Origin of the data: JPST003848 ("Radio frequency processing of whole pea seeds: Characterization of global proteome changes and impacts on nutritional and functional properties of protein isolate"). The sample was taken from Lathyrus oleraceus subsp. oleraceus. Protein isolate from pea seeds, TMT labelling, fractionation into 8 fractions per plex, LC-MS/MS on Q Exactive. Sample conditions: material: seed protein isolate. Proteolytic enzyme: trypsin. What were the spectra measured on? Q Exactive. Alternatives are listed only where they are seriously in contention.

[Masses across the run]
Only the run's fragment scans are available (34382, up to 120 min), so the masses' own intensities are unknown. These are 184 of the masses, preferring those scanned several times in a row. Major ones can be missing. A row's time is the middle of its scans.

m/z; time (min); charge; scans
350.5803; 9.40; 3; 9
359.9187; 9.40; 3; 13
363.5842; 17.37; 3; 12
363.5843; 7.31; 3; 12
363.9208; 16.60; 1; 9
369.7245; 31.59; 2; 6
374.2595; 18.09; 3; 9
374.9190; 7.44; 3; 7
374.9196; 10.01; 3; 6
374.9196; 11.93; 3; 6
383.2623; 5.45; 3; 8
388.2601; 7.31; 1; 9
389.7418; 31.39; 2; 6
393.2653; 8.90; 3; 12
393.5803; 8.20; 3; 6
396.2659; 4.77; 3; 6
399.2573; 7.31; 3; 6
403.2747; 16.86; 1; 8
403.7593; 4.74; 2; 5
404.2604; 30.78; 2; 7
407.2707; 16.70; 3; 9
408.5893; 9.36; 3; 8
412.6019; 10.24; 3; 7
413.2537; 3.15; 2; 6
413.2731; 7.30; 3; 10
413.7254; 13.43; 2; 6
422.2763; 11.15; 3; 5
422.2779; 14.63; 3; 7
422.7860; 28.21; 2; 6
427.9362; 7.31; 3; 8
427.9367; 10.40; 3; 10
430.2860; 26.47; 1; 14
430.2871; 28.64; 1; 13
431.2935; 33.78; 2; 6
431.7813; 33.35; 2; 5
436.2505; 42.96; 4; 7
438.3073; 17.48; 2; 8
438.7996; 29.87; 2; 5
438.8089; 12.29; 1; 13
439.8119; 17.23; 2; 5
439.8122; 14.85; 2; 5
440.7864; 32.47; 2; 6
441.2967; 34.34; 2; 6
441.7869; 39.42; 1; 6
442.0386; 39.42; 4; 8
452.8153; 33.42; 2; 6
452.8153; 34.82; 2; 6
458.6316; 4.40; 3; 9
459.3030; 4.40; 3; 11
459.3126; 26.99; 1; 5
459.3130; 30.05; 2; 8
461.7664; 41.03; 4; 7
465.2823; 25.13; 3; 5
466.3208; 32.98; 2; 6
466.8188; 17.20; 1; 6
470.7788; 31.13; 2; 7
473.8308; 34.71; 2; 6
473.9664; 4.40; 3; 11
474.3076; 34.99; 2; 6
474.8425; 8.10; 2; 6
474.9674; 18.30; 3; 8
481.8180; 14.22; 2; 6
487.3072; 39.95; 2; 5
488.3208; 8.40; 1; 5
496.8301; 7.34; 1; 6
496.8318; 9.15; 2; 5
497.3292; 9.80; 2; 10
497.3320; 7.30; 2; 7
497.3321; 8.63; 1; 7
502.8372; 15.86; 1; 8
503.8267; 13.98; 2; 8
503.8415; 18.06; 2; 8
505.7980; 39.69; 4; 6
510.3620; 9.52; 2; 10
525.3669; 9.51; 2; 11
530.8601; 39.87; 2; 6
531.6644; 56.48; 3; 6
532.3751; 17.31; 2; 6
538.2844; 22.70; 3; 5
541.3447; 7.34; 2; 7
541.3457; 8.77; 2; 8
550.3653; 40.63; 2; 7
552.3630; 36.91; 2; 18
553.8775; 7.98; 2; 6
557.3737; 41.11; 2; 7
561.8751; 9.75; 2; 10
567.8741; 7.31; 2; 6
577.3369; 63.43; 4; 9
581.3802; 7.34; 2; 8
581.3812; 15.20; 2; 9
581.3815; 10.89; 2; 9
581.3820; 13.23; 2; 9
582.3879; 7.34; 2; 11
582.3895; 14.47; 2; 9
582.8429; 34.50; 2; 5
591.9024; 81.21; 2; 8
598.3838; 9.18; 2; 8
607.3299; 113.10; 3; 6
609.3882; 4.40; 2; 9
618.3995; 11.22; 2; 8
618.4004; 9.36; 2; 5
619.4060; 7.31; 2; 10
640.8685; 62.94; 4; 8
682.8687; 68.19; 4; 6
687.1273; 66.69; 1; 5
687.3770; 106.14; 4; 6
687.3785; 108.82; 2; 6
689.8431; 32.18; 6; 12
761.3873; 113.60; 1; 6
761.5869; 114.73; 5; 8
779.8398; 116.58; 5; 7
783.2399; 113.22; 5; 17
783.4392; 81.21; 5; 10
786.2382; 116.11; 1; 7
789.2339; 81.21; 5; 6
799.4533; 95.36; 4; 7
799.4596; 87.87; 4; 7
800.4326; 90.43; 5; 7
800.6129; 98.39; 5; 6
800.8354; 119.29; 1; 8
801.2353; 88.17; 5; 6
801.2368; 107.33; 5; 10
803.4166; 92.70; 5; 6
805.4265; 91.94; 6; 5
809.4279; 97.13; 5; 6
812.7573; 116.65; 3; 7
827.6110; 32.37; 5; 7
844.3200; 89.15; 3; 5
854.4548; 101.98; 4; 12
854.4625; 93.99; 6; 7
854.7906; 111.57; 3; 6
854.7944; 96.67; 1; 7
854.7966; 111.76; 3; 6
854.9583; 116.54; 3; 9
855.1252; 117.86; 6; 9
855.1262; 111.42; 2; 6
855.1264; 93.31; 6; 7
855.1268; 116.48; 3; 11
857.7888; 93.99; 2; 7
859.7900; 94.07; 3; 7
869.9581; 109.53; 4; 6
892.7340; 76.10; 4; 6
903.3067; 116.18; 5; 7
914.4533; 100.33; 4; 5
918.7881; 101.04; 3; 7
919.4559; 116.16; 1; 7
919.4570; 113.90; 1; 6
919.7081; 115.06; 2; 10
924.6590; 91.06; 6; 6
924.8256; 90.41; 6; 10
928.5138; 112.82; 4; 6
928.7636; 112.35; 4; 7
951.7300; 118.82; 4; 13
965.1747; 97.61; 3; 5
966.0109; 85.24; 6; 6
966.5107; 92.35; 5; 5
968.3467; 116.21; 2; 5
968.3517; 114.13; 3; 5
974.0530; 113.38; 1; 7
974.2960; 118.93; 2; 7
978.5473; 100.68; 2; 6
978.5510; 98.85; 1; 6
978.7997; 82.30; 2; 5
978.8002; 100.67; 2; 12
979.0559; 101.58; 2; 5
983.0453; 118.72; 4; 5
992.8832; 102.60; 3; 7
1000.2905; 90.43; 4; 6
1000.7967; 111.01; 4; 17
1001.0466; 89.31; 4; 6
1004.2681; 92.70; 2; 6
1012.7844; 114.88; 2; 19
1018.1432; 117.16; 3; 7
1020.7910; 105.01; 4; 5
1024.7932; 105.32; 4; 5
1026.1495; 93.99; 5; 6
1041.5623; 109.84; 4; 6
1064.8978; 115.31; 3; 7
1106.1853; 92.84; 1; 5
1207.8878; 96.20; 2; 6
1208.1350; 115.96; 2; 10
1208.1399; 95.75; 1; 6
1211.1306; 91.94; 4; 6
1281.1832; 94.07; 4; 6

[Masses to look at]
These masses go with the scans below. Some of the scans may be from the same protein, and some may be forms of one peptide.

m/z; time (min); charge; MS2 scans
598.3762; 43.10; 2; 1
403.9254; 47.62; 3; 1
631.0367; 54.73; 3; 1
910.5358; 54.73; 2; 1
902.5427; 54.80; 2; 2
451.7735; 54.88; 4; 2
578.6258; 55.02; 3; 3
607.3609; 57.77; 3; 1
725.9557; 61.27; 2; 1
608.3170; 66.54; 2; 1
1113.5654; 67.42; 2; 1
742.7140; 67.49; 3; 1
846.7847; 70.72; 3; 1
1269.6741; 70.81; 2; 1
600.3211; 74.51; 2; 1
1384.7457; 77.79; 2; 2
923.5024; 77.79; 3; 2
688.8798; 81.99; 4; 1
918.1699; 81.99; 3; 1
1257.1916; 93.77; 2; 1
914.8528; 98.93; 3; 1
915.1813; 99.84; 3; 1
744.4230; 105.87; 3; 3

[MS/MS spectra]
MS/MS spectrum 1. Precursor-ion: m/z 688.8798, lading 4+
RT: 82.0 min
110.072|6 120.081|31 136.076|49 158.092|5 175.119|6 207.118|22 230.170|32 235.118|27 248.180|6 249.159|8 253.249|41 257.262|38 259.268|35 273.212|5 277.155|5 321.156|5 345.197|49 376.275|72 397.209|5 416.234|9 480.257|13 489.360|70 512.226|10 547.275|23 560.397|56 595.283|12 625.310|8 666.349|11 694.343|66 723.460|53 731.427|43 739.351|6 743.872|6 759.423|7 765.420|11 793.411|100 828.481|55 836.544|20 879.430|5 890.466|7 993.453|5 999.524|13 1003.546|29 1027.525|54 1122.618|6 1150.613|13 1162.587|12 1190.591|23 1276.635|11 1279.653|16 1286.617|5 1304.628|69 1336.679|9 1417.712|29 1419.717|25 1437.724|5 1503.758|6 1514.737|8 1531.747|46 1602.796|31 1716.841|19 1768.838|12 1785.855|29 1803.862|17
Assignment: (tmt)-N(deam)AMFVPHYNLNANSIIYALK(tmt) [confident]
Fragment annotation: H immonium 110.072, F immonium 120.081, Y immonium 136.076, tag ion 230.170, int(PH) 235.118, int(IY-CO) 249.159, int(IY) 277.155, b1 345.197, y1 376.275, b2 416.234, y2 489.360, int(PHYN) 512.226, b3 547.275, y3 560.397, int(PHYNL) 625.310, a4 666.349, b4 694.343, y4 723.460, int(PHYNLN) 739.351, a5 765.420, b5 793.411, y5 836.544, b6 890.466, a7 999.524, b7 1027.525, a8 1162.587, b8 1190.591, a9 1276.635, b9-H2O 1286.617, b9 1304.628, b10 1417.712, a11 1503.758, b11-NH3 1514.737, b11 1531.747, b12 1602.796, b13 1716.841, b14-H2O 1785.855, b14 1803.862

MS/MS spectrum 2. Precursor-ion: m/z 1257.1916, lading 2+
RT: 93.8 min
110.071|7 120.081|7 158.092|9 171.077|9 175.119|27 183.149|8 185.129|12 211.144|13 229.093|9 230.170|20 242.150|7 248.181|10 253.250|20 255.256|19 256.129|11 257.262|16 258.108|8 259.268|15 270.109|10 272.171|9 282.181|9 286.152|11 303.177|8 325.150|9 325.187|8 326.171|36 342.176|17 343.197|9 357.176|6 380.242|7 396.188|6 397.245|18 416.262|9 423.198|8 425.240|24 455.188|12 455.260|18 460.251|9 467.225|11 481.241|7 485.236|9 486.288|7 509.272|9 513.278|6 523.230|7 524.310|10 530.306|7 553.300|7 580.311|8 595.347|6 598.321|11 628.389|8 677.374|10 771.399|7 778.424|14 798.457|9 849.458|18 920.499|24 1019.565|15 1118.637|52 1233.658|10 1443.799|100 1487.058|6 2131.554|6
Assignment: LAGTSSVINNLPLDVVAATFNLQR [confident]
Fragment annotation: F immonium 120.081, y1-NH3 158.092, y1 175.119, int(LP-CO) 183.149, b2 185.129, int(LP) 211.144, int(NN) 229.093, b3 242.150, y2-NH3 286.152, y2 303.177, b4-H2O 325.187, int(PLD) 326.171, int(INN) 342.176, b4 343.197, y3 416.262, int(PLDV) 425.240, int(INNL) 455.260, y4-NH3 513.278, int(PLDVV) 524.310, y4 530.306, int(PLDVVA) 595.347, b7-H2O 598.321, y5 677.374, y6 778.424, y7 849.458, y8 920.499, y9 1019.565, y10 1118.637, y11 1233.658, y13 1443.799

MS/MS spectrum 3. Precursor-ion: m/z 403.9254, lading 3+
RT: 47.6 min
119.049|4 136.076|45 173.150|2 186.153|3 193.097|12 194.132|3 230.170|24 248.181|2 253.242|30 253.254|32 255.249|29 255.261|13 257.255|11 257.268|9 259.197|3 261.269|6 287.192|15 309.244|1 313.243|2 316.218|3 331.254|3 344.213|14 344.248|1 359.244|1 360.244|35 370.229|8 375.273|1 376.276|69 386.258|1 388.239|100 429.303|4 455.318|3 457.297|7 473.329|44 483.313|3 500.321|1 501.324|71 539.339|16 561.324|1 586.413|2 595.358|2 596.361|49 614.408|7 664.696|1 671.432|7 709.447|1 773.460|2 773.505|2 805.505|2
Assignment: (tmt)-GTILGYK(tmt) [confident]
Fragment annotation: Y immonium 136.076, tag ion 230.170, a1 259.197, b1 287.192, a2 360.244, b2-H2O 370.229, y1 376.276, b2 388.239, a3 473.329, b3-H2O 483.313, b3 501.324, y2 539.339, a4 586.413, y3 596.361, b4 614.408, b5 671.432, y4 709.447, y5-NH3 805.505

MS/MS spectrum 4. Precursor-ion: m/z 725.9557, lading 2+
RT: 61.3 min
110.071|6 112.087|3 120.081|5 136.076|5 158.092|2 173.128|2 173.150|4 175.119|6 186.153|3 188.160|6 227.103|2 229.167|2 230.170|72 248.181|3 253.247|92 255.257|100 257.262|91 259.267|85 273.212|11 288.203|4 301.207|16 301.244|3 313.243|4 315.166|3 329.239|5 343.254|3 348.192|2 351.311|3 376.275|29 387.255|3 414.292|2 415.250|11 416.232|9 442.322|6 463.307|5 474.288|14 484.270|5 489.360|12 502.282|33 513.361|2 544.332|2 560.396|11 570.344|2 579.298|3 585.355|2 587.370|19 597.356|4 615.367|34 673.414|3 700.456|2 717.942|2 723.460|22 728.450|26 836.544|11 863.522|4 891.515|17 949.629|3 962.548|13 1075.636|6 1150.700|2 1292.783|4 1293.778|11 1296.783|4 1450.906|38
Against scan 1, the neutral mass is about 1301.59 Da lighter. Shared peaks include that scan's y1, y2, y3, y4 and y5. Shifted by that mass: scan 1's b12 to 301.207 (b1 here), b13 to 415.250 (b2 here).
Assignment: (tmt)-ANSIIYALK(tmt) [confident]
Fragment annotation: Y immonium 136.076, tag ion 230.170, a1 273.212, b1 301.207, int(NSI) 315.166, int(IYA) 348.192, y1 376.275, a2 387.255, b2 415.250, a3 474.288, b3-H2O 484.270, y2 489.360, b3 502.282, y3 560.396, a4 587.370, b4-H2O 597.356, b4 615.367, a5 700.456, y4 723.460, b5 728.450, y5 836.544, a6 863.522, b6 891.515, y6 949.629, b7 962.548, b8 1075.636, y8 1150.700, p 1450.906

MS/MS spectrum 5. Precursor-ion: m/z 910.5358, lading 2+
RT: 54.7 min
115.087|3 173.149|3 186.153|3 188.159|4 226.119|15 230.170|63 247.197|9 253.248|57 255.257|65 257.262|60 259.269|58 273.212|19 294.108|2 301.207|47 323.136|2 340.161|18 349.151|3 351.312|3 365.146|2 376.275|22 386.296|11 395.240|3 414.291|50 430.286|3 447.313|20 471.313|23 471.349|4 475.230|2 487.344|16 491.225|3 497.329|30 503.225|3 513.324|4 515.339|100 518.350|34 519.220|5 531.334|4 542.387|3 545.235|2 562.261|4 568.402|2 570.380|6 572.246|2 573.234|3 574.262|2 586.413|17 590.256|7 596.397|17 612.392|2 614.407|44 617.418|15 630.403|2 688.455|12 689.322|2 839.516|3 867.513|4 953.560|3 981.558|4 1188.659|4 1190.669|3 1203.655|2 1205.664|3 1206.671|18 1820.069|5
Assignment: no confident match

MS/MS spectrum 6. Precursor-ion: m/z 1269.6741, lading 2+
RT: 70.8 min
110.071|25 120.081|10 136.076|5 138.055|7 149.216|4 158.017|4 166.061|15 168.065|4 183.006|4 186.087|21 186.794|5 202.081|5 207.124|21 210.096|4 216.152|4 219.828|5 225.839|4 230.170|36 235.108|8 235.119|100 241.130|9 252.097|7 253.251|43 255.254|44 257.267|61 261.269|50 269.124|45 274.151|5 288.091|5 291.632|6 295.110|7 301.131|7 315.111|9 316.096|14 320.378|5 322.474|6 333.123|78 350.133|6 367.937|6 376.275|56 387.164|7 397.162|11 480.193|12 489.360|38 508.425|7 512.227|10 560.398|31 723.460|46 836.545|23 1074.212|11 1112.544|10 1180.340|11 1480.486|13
Relative to scan 1, the neutral mass is about 214.16 Da lighter. Recurring here: scan 1's y1, y2, y3, y4 and y5. Moved by the same mass: that scan's b3 to 333.123, b4 to 480.193.
Assignment: NAM(ox)FVPHYNLNANSIIYALK(tmt) [probable]
Fragment annotation: H immonium 110.071, F immonium 120.081, Y immonium 136.076, b2 186.087, tag ion 230.170, b3-CH4SO 269.124, b3-H2O 315.111, b3-NH3 316.096, b3 333.123, y1 376.275, int(NANS) 387.164, b4 480.193, y2 489.360, int(PHYN) 512.227, y3 560.398, y4 723.460, y5 836.545

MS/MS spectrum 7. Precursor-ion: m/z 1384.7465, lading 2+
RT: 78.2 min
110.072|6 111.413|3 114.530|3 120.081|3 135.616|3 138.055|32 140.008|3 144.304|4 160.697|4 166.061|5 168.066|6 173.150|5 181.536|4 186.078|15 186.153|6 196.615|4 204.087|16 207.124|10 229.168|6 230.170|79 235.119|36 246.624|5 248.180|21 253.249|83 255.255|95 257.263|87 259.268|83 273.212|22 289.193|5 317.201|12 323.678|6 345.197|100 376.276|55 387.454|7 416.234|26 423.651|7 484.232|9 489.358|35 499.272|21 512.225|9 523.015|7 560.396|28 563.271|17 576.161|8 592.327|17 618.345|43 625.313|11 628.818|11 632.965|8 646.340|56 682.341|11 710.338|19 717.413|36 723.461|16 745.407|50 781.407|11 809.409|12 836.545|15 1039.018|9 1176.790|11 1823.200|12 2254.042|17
Compared with scan 1, this peptide measures about 15.99 Da heavier. Shared peaks include scan 1's b1, b2, y1, y2, y3, y4 and y5. Shifted by that mass: that scan's b3 to 563.271, b4 to 710.338, b5 to 809.409.
Assignment: (tmt)-N(deam)AM(ox)FVPHYNLNANSIIYALK(tmt) [confident]
Fragment annotation: H immonium 110.072, F immonium 120.081, tag ion 230.170, a1 317.201, b1 345.197, y1 376.276, b2 416.234, y2 489.358, b3-CH4SO 499.272, int(PHYN) 512.225, y3 560.396, b3 563.271, int(PHYNL) 625.313, b4-CH4SO 646.340, a4 682.341, b4 710.338, y4 723.461, b5-CH4SO 745.407, a5 781.407, b5 809.409, y5 836.545

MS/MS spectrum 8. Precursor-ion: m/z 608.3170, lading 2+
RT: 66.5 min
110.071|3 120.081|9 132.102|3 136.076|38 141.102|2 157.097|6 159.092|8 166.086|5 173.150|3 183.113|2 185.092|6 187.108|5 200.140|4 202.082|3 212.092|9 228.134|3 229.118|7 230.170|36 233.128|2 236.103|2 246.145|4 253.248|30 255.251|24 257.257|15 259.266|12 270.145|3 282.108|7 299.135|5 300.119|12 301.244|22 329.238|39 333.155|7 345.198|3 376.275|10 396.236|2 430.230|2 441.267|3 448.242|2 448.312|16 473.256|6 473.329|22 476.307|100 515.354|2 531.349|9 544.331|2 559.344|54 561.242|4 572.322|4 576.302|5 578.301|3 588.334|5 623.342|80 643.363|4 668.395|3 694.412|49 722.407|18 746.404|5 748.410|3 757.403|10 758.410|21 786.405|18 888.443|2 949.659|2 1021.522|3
Assignment: (tmt)-VFM(ox)YPSNI [confident]
Fragment annotation: F immonium 120.081, y1 132.102, Y immonium 136.076, int(PS-CO) 157.097, int(PS) 185.092, int(SN) 202.082, y2-H2O 228.134, y2-NH3 229.118, tag ion 230.170, y2 246.145, int(PSN) 299.135, a1 301.244, b1 329.238, y4 430.230, a2 448.312, b2 476.307, b3-CH4SO 559.344, b3 623.342, b4-CH4SO 722.407, a4 758.410, b4 786.405

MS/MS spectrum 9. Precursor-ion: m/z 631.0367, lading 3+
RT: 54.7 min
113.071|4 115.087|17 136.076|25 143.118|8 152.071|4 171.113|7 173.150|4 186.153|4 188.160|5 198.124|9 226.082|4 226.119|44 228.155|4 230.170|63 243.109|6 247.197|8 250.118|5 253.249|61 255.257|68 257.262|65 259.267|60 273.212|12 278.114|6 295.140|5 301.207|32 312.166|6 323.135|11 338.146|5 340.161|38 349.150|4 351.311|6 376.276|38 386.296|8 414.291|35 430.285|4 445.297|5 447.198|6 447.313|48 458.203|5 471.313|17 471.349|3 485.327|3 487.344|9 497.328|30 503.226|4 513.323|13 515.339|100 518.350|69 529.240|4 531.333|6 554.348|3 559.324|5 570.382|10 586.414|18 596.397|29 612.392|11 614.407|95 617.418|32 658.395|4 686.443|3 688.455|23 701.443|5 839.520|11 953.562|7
Assignment: (tmt)-ALTVPQNYAVAAK(tmt)S [possible]
Fragment annotation: Y immonium 136.076, tag ion 230.170, a1 273.212, b1 301.207, int(PQN) 340.161, int(NYA) 349.150, a2 386.296, b2 414.291, y2-H2O 445.297, a3 487.344, b3-H2O 497.328, int(PQNY) 503.226, b3 515.339, a4 586.414, b4-H2O 596.397, b4 614.407, y5-H2O 686.443, b6 839.520, b7 953.562

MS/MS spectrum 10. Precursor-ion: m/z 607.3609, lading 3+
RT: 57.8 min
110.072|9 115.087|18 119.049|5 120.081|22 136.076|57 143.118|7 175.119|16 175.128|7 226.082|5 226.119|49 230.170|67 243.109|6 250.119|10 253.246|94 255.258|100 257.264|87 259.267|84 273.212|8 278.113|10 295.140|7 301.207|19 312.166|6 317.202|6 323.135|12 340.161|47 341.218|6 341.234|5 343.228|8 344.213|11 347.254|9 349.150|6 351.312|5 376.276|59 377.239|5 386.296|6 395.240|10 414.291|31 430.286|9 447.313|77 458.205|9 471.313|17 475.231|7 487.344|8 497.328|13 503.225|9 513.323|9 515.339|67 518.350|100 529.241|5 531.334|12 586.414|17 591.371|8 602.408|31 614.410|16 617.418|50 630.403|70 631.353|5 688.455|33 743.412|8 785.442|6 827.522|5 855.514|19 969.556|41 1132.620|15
Assignment: (tmt)-ALTVP(ox)QNYAVAAK(tmt) [likely]
Fragment annotation: Y immonium 136.076, tag ion 230.170, a1 273.212, b1 301.207, int(NYA) 349.150, y1 376.276, a2 386.296, b2 414.291, y2-NH3 430.286, y2 447.313, a3 487.344, b3-H2O 497.328, b3 515.339, y3 518.350, a4 586.414, b4 614.410, y4 617.418, y5 688.455, a6 827.522, b6 855.514, b7 969.556, b8 1132.620

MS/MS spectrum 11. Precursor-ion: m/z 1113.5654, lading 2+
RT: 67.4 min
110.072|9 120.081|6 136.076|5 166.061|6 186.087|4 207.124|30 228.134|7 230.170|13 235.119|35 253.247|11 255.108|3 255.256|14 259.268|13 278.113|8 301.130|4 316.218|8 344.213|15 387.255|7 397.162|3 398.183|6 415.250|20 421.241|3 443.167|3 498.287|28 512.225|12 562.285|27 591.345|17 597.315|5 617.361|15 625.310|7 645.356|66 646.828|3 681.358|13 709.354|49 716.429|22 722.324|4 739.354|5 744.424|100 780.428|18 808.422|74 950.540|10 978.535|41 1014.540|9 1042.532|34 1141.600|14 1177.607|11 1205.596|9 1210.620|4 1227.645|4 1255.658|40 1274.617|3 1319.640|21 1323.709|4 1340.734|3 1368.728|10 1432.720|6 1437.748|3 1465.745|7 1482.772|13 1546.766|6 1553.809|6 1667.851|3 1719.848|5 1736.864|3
Assignment: (tmt)-NAM(ox)FVPHYNLNANSIIY [confident]
Fragment annotation: H immonium 110.072, F immonium 120.081, Y immonium 136.076, tag ion 230.170, a1 316.218, b1 344.213, a2 387.255, int(PHY) 398.183, b2 415.250, b3-CH4SO 498.287, int(PHYN) 512.225, b3 562.285, int(PHYNL) 625.310, b4-CH4SO 645.356, a4 681.358, b4 709.354, int(PHYNLN) 739.354, b5-CH4SO 744.424, a5 780.428, b5 808.422, b7-CH4SO 978.535, a7 1014.540, b7 1042.532, b8-CH4SO 1141.600, a8 1177.607, b8 1205.596, b9 1319.640, b10-CH4SO 1368.728, b10 1432.720, b11-CH4SO 1482.772, b11 1546.766, b12-CH4SO 1553.809, b13-CH4SO 1667.851

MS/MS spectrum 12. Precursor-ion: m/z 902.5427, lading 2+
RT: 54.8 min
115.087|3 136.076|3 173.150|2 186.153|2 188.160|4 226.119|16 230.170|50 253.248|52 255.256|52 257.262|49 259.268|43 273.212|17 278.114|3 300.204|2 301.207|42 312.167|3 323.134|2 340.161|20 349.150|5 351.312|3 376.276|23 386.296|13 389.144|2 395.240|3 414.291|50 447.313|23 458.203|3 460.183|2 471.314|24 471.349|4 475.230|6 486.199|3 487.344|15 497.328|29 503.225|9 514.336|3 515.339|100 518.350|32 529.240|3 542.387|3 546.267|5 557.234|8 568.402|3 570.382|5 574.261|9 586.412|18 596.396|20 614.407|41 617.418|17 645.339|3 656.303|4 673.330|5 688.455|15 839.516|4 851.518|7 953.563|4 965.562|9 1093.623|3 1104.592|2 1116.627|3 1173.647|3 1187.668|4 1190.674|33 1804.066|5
Assignment: (tmt)-ALTVPQNYAVAAK(tmt) [confident]
Fragment annotation: Y immonium 136.076, int(PQ) 226.119, tag ion 230.170, a1 273.212, int(NY) 278.114, b1 301.207, int(PQN) 340.161, int(NYA) 349.150, y1 376.276, a2 386.296, b2 414.291, y2 447.313, a3 487.344, b3-H2O 497.328, int(PQNY) 503.225, b3 515.339, y3 518.350, int(PQNYA) 574.261, a4 586.412, b4-H2O 596.396, b4 614.407, y4 617.418, int(PQNYAV) 673.330, y5 688.455, b6 839.516, y6 851.518, b7 953.563, y7 965.562, y8 1093.623, b8 1116.627, y9-NH3 1173.647, b9 1187.668, y9 1190.674, p 1804.066

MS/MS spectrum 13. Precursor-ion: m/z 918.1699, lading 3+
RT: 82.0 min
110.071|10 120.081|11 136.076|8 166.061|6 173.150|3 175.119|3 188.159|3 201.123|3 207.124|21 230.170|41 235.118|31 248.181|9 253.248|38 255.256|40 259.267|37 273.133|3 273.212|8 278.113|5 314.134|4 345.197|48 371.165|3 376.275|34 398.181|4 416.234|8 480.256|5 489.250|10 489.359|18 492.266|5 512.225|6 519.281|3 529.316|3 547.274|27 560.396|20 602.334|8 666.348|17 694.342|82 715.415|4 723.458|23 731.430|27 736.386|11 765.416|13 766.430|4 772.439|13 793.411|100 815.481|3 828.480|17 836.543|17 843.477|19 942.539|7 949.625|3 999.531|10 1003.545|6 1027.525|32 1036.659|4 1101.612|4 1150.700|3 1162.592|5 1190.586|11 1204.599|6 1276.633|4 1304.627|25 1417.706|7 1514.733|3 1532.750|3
The same neutral mass as scan 1, in a different charge state and at about the same time. Shared peaks include scan 1's b8, b9, b10, y1, y2, y3, y4 and y5.
Assignment: (tmt)-N(deam)AMFVPHYNLNANSIIYALK(tmt) [confident]
Fragment annotation: H immonium 110.071, F immonium 120.081, Y immonium 136.076, int(SI) 201.123, int(PH-CO) 207.124, tag ion 230.170, int(PH) 235.118, int(YN) 278.113, b1 345.197, y1 376.275, int(PHY) 398.181, b2 416.234, y2 489.359, int(PHYN) 512.225, a3 519.281, b3 547.274, y3 560.396, a4 666.348, b4 694.342, y4 723.458, a5 765.416, b5 793.411, y5 836.543, y6 949.625, a7 999.531, b7 1027.525, y7 1036.659, y8 1150.700, a8 1162.592, b8 1190.586, a9 1276.633, b9 1304.627, b10 1417.706, b11-NH3 1514.733

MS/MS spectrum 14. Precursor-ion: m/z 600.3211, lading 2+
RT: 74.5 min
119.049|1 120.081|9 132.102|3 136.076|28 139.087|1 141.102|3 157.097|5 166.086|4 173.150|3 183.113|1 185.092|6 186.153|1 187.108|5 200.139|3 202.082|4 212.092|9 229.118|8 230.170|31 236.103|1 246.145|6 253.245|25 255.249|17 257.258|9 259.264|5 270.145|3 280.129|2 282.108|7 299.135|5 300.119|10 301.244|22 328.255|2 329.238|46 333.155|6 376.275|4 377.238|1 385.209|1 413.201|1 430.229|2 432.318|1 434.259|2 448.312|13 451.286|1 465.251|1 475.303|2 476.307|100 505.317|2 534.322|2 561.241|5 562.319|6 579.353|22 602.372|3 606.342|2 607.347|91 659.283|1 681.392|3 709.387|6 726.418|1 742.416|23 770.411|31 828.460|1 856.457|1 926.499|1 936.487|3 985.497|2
Against scan 8, the neutral mass is about 15.99 Da lighter. Shared peaks include that scan's b1, b2, y1, y2 and y4. Shifted by that mass: that scan's b3 to 607.347, b4 to 770.411.
Assignment: (tmt)-VFMYPSNI [confident]
Fragment annotation: F immonium 120.081, y1 132.102, Y immonium 136.076, int(PS-CO) 157.097, int(PS) 185.092, int(SN) 202.082, y2-NH3 229.118, tag ion 230.170, y2 246.145, int(PSN) 299.135, a1 301.244, b1 329.238, y4-NH3 413.201, y4 430.229, a2 448.312, b2 476.307, a3 579.353, b3 607.347, a4 742.416, b4 770.411, b6-H2O 936.487

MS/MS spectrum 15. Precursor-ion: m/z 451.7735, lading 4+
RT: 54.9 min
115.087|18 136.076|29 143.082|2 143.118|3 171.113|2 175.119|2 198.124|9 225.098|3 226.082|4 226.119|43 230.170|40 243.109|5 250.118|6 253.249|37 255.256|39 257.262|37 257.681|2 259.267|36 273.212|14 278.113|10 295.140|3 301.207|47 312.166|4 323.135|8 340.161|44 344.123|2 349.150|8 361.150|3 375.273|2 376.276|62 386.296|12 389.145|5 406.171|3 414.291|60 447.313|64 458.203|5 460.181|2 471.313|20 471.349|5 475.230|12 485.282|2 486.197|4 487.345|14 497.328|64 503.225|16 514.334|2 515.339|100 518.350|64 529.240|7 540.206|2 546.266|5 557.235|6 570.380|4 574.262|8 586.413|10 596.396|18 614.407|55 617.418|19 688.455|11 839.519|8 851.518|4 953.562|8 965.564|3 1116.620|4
Same neutral mass as scan 12, at another charge and at about the same time. Shared peaks include that scan's b8, y1, y2, y3, y4, y5, y6 and y7.
Assignment: (tmt)-ALTVPQNYAVAAK(tmt) [confident]
Fragment annotation: int(AA-CO) 115.087, Y immonium 136.076, int(AA) 143.082, int(AV-CO) 143.118, int(AV) 171.113, int(PQ-CO) 198.124, int(PQ) 226.119, tag ion 230.170, int(QN) 243.109, int(NY-CO) 250.118, a1 273.212, int(NY) 278.113, b1 301.207, int(PQN) 340.161, int(NYA) 349.150, y1 376.276, a2 386.296, int(QNY) 406.171, b2 414.291, y2 447.313, a3 487.345, b3-H2O 497.328, int(PQNY) 503.225, b3 515.339, y3 518.350, int(PQNYA) 574.262, a4 586.413, b4-H2O 596.396, b4 614.407, y4 617.418, y5 688.455, b6 839.519, y6 851.518, b7 953.562, y7 965.564, b8 1116.620

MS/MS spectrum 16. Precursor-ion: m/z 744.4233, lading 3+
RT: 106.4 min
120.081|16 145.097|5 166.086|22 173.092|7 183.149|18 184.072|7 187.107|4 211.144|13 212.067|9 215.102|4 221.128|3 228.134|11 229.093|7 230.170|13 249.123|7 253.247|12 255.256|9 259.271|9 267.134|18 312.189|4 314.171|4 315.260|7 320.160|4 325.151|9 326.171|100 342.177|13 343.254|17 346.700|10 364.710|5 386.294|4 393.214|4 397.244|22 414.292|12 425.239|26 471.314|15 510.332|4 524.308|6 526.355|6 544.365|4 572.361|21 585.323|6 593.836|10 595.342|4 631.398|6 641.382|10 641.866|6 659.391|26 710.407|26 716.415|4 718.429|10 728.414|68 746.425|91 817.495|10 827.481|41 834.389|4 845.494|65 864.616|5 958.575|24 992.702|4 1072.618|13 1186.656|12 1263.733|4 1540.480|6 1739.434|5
Assignment: (tmt)-LAGTSSVINNLPLDVVAATF [confident]
Fragment annotation: F immonium 120.081, int(AT-CO) 145.097, y1 166.086, int(AT) 173.092, int(LP-CO) 183.149, int(SV) 187.107, int(LP) 211.144, int(DV) 215.102, int(IN) 228.134, int(NN) 229.093, tag ion 230.170, y2-H2O 249.123, y2 267.134, int(DVV) 314.171, a1 315.260, y3-H2O 320.160, int(PLD) 326.171, int(INN) 342.177, b1 343.254, a2 386.294, b2 414.292, int(PLDV) 425.239, b3 471.314, int(PLDVV) 524.308, a4 544.365, b4 572.361, int(PLDVVA) 595.342, a5 631.398, b5-H2O 641.382, b5 659.391, a6 718.429, b6-H2O 728.414, b6 746.425, a7 817.495, b7-H2O 827.481, b7 845.494, b8 958.575, b9 1072.618, b10 1186.656

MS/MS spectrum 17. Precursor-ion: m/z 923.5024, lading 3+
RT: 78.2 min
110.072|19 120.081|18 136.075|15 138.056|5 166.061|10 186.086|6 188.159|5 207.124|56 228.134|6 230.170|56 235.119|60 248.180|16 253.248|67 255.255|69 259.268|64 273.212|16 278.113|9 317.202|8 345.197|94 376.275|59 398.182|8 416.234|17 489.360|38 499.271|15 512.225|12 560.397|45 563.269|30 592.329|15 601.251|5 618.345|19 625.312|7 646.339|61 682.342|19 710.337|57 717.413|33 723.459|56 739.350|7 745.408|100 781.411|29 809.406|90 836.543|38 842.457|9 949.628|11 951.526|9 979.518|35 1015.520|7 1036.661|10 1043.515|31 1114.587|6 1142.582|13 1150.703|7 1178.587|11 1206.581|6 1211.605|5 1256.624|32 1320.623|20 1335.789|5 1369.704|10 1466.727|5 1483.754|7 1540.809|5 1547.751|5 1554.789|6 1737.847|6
The same neutral mass as scan 7, at another charge and at about the same time. The peaks in common include scan 7's b3, b4, b5, y1, y2, y3, y4 and y5.
Assignment: (tmt)-N(deam)AM(ox)FVPHYNLNANSIIYALK(tmt) [confident]
Fragment annotation: H immonium 110.072, F immonium 120.081, Y immonium 136.075, int(NA) 186.086, int(PH-CO) 207.124, int(NL) 228.134, tag ion 230.170, int(PH) 235.119, int(YN) 278.113, a1 317.202, b1 345.197, y1 376.275, int(PHY) 398.182, b2 416.234, y2 489.360, b3-CH4SO 499.271, int(PHYN) 512.225, y3 560.397, b3 563.269, int(PHYNL) 625.312, b4-CH4SO 646.339, a4 682.342, b4 710.337, y4 723.459, int(PHYNLN) 739.350, b5-CH4SO 745.408, a5 781.411, b5 809.406, y5 836.543, b6-CH4SO 842.457, y6 949.628, b7-CH4SO 979.518, a7 1015.520, y7 1036.661, b7 1043.515, b8-CH4SO 1142.582, y8 1150.703, a8 1178.587, b8 1206.581, b9-CH4SO 1256.624, b9 1320.623, y10 1335.789, b10-CH4SO 1369.704, b11-CH4SO 1483.754, b11 1547.751, b12-CH4SO 1554.789

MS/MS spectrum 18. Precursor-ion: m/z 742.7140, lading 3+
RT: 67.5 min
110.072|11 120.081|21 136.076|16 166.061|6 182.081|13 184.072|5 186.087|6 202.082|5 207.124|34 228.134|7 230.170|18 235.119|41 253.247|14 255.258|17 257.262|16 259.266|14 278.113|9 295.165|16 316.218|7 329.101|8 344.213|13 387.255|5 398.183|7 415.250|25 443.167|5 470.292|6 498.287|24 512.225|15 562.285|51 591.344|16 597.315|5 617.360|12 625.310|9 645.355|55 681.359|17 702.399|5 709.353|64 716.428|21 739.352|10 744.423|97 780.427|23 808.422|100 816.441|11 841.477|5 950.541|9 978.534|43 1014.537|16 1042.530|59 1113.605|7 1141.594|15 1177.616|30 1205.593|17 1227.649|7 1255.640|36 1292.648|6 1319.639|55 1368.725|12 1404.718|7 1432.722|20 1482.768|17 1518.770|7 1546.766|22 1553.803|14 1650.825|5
The same neutral mass as scan 11, in a different charge state and at about the same time. The peaks in common include that scan's b3, b4, b5, b7, b8, b9, b10 and b11.
Assignment: (tmt)-NAM(ox)FVPHYNLNANSIIY [confident]
Fragment annotation: H immonium 110.072, F immonium 120.081, Y immonium 136.076, y1 182.081, tag ion 230.170, y2 295.165, a1 316.218, b1 344.213, a2 387.255, int(PHY) 398.183, b2 415.250, b3-CH4SO 498.287, int(PHYN) 512.225, b3 562.285, int(PHYNL) 625.310, b4-CH4SO 645.355, a4 681.359, b4 709.353, int(PHYNLN) 739.352, b5-CH4SO 744.423, a5 780.427, b5 808.422, b6-CH4SO 841.477, b7-CH4SO 978.534, a7 1014.537, b7 1042.530, b8-CH4SO 1141.594, b8 1205.593, b9-CH4SO 1255.640, b9 1319.639, b10-CH4SO 1368.725, b10 1432.722, b11-CH4SO 1482.768, a11 1518.770, b11 1546.766, b12-CH4SO 1553.803

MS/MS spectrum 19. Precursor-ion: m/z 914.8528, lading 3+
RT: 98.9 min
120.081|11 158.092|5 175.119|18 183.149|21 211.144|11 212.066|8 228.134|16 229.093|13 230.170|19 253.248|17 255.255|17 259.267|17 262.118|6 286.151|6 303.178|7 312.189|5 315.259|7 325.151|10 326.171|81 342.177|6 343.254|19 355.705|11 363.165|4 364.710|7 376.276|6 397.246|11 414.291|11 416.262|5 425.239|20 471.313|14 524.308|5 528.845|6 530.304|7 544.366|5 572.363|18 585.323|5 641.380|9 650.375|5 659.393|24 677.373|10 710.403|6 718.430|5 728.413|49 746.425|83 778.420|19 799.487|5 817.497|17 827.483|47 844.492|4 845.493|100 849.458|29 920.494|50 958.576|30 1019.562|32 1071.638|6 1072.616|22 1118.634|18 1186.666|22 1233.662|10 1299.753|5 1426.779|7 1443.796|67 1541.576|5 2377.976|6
Compared with scan 2, the neutral mass is about 229.17 Da heavier. The peaks in common include scan 2's y5, y6, y7, y8, y9, y10, y11 and y13. Moved by the same mass: that scan's b2 to 414.291, b3 to 471.313, b4 to 572.363.
Assignment: (tmt)-LAGTSSVINNLPLDVVAATFNLQR [confident]
Fragment annotation: F immonium 120.081, y1-NH3 158.092, y1 175.119, int(LP-CO) 183.149, int(LP) 211.144, int(IN) 228.134, int(NN) 229.093, tag ion 230.170, int(FN) 262.118, y2-NH3 286.151, y2 303.178, a1 315.259, int(PLD) 326.171, int(INN) 342.177, b1 343.254, int(TFN) 363.165, b2 414.291, y3 416.262, int(PLDV) 425.239, b3 471.313, int(PLDVV) 524.308, y4 530.304, a4 544.366, b4 572.363, b5-H2O 641.380, b5 659.393, y5 677.373, a6 718.430, b6-H2O 728.413, b6 746.425, y6 778.420, a7 817.497, b7-H2O 827.483, b7 845.493, y7 849.458, y8 920.494, b8 958.576, y9 1019.562, b9 1072.616, y10 1118.634, b10 1186.666, y11 1233.662, b11 1299.753, y13-NH3 1426.779, y13 1443.796

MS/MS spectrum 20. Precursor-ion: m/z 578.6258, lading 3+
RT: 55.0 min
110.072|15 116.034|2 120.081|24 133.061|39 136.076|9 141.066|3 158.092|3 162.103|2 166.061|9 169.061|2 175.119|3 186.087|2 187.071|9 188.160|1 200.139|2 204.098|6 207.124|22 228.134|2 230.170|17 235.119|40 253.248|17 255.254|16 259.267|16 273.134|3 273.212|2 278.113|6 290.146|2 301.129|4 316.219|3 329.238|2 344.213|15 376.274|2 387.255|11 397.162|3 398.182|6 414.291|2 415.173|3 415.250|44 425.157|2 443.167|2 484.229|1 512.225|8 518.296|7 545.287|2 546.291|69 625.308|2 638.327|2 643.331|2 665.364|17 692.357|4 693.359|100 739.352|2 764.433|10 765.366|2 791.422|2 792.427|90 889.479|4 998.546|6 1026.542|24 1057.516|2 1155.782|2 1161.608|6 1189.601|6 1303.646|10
Assignment: (tmt)-NAMFVPHYNLNAN [confident]
Fragment annotation: H immonium 110.072, y1-NH3 116.034, F immonium 120.081, y1 133.061, Y immonium 136.076, y2-H2O 186.087, y2-NH3 187.071, int(NL-CO) 200.139, y2 204.098, int(PH-CO) 207.124, int(NL) 228.134, tag ion 230.170, int(PH) 235.119, int(HY-CO) 273.134, int(YN) 278.113, int(HY) 301.129, a1 316.219, b1 344.213, a2 387.255, int(PHY) 398.182, int(HYN) 415.173, b2 415.250, int(PHYN) 512.225, a3 518.296, b3 546.291, int(PHYNL) 625.308, a4 665.364, b4 693.359, int(PHYNLN) 739.352, a5 764.433, b5 792.427, b6 889.479, a7 998.546, b7 1026.542, a8 1161.608, b8 1189.601, b9 1303.646

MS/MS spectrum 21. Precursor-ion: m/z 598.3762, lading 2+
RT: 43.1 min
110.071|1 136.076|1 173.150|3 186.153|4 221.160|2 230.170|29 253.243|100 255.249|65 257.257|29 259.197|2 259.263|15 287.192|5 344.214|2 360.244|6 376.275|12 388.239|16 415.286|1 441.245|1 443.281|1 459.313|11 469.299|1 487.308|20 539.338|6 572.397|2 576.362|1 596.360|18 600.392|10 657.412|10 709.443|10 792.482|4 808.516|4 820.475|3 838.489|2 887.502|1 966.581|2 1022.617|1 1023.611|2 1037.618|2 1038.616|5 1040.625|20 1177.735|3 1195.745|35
Assignment: (tmt)-GTVLGYK(tmt) [confident]
Fragment annotation: Y immonium 136.076, tag ion 230.170, a1 259.197, b1 287.192, a2 360.244, y1 376.275, b2 388.239, a3 459.313, b3-H2O 469.299, b3 487.308, y2 539.338, a4 572.397, y3 596.360, b4 600.392, b5 657.412, y4 709.443, a6 792.482, y5 808.516, b6 820.475, p 1195.745

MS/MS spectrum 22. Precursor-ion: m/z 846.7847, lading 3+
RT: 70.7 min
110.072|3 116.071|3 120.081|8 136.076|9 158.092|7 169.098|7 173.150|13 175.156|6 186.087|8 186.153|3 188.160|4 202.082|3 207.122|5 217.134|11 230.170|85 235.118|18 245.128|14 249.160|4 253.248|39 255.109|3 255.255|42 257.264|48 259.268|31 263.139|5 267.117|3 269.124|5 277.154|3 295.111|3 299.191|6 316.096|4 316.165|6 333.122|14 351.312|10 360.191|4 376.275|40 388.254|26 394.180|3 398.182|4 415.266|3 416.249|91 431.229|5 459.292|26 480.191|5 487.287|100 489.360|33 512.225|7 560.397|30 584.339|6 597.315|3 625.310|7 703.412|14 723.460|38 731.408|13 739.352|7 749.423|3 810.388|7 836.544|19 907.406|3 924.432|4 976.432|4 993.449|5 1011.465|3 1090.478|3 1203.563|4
The same neutral mass as scan 6, at another charge and at about the same time. Recurring here: scan 6's b2, b3, b4, y1, y2, y3, y4 and y5.
Assignment: NAM(ox)FVPHYNLNANSIIYALK(tmt) [confident]
Fragment annotation: H immonium 110.072, F immonium 120.081, Y immonium 136.076, a2 158.092, b2 186.087, tag ion 230.170, b3-CH4SO 269.124, b3-NH3 316.096, b3 333.122, y1 376.275, int(M(ox)FV) 394.180, b7-H2O++ 398.182, b4 480.191, y2 489.360, int(PHYN) 512.225, y3 560.397, int(PHYNL) 625.310, y4 723.460, int(PHYNLN) 739.352, y5 836.544, b8 976.432, b9 1090.478, b10 1203.563

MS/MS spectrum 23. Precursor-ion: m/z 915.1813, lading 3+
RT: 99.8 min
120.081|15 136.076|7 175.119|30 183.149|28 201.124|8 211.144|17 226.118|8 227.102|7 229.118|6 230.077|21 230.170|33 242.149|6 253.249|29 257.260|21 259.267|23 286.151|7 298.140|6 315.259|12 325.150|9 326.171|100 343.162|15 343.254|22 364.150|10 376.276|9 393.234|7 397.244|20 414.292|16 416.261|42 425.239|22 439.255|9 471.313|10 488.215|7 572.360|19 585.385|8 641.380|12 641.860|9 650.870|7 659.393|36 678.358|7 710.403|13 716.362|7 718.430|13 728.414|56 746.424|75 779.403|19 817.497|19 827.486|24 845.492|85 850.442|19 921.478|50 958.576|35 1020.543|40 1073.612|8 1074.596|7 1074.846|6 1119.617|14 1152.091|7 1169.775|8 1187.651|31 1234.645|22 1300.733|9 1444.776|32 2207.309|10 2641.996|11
Compared with scan 19, the neutral mass is about 0.99 Da heavier. The peaks in common include scan 19's b3, b4, b5, b6, b7, b8, y1 and y3. Shifted by that mass: scan 19's y5 to 678.358, y6 to 779.403, y7 to 850.442, y8 to 921.478, y9 to 1020.543.
Assignment: (tmt)-LAGTSSVINNLPLDVVAATFN(deam)LQR [confident]
Fragment annotation: F immonium 120.081, y1 175.119, int(LP-CO) 183.149, int(LD-CO) 201.124, int(LP) 211.144, int(LD) 229.118, tag ion 230.170, int(LQ) 242.149, y2-NH3 286.151, a1 315.259, int(PLD) 326.171, b1 343.254, int(TFN(deam)) 364.150, b2 414.292, y3 416.261, int(PLDV) 425.239, int(LPLD) 439.255, b3 471.313, b4 572.360, b5-H2O 641.380, b5 659.393, y5 678.358, a6 718.430, b6-H2O 728.414, b6 746.424, y6 779.403, a7 817.497, b7-H2O 827.486, b7 845.492, y7 850.442, y8 921.478, b8 958.576, y9 1020.543, y10 1119.617, y11 1234.645, y13 1444.776

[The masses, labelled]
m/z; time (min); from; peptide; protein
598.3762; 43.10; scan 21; (tmt)-GTVLGYK(tmt); a variant or close relative of 60S ribosomal protein L35a-1 (A0A9D5AX33)
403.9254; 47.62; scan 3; (tmt)-GTILGYK(tmt); 60S ribosomal protein L35a-1 (A0A9D5AX33)
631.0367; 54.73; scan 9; (tmt)-ALTVPQNYAVAAK(tmt)S (only a guess); LEGA (or a close relative), if the peptide is right
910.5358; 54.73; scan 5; unknown; -
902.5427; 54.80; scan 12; (tmt)-ALTVPQNYAVAAK(tmt); LEGA (or a close relative)
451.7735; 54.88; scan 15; (tmt)-ALTVPQNYAVAAK(tmt); LEGA (or a close relative)
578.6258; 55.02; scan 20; (tmt)-NAMFVPHYNLNAN; LEGA (or a close relative)
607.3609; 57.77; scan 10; (tmt)-ALTVP(ox)QNYAVAAK(tmt) (uncertain); LEGA (or a close relative), if the peptide is right
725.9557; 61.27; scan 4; (tmt)-ANSIIYALK(tmt); LEGA (or a close relative)
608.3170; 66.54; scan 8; (tmt)-VFM(ox)YPSNI; 60S ribosomal protein L35a-1 (A0A9D5AX33)
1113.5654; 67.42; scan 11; (tmt)-NAM(ox)FVPHYNLNANSIIY; LEGA (or a close relative)
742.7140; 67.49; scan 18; (tmt)-NAM(ox)FVPHYNLNANSIIY; LEGA (or a close relative)
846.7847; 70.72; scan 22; NAM(ox)FVPHYNLNANSIIYALK(tmt); LEGA (or a close relative)
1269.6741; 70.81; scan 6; NAM(ox)FVPHYNLNANSIIYALK(tmt); LEGA (or a close relative)
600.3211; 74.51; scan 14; (tmt)-VFMYPSNI; 60S ribosomal protein L35a-1 (A0A9D5AX33)
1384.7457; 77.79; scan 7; (tmt)-N(deam)AM(ox)FVPHYNLNANSIIYALK(tmt); LEGA (or a close relative)
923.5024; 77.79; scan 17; (tmt)-N(deam)AM(ox)FVPHYNLNANSIIYALK(tmt); LEGA (or a close relative)
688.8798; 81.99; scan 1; (tmt)-N(deam)AMFVPHYNLNANSIIYALK(tmt); LEGA (or a close relative)
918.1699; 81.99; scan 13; (tmt)-N(deam)AMFVPHYNLNANSIIYALK(tmt); LEGA (or a close relative)
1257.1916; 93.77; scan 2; LAGTSSVINNLPLDVVAATFNLQR; LEGA (or a close relative)
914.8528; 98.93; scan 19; (tmt)-LAGTSSVINNLPLDVVAATFNLQR; LEGA (or a close relative)
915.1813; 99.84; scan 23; (tmt)-LAGTSSVINNLPLDVVAATFN(deam)LQR; LEGA (or a close relative)
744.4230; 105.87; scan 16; (tmt)-LAGTSSVINNLPLDVVAATF; LEGA (or a close relative)

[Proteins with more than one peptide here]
- Scans 1, 2, 4, 6, 7, 11, 12, 13, 15, 16, 17, 18, 19, 20, 22 and 23: 7 peptides of Legumin A (LEGA, P02857). These scans cover residues 389-408, 433-445 and 467-490 of its 517 residues. Each could also come from a close relative. Scans 9 and 10 may belong here too.
- Scans 3, 8, 14 and 21: 3 peptides of 60S ribosomal protein L35a-1 (KIW84_031135, A0A9D5AX33) or of its close relatives.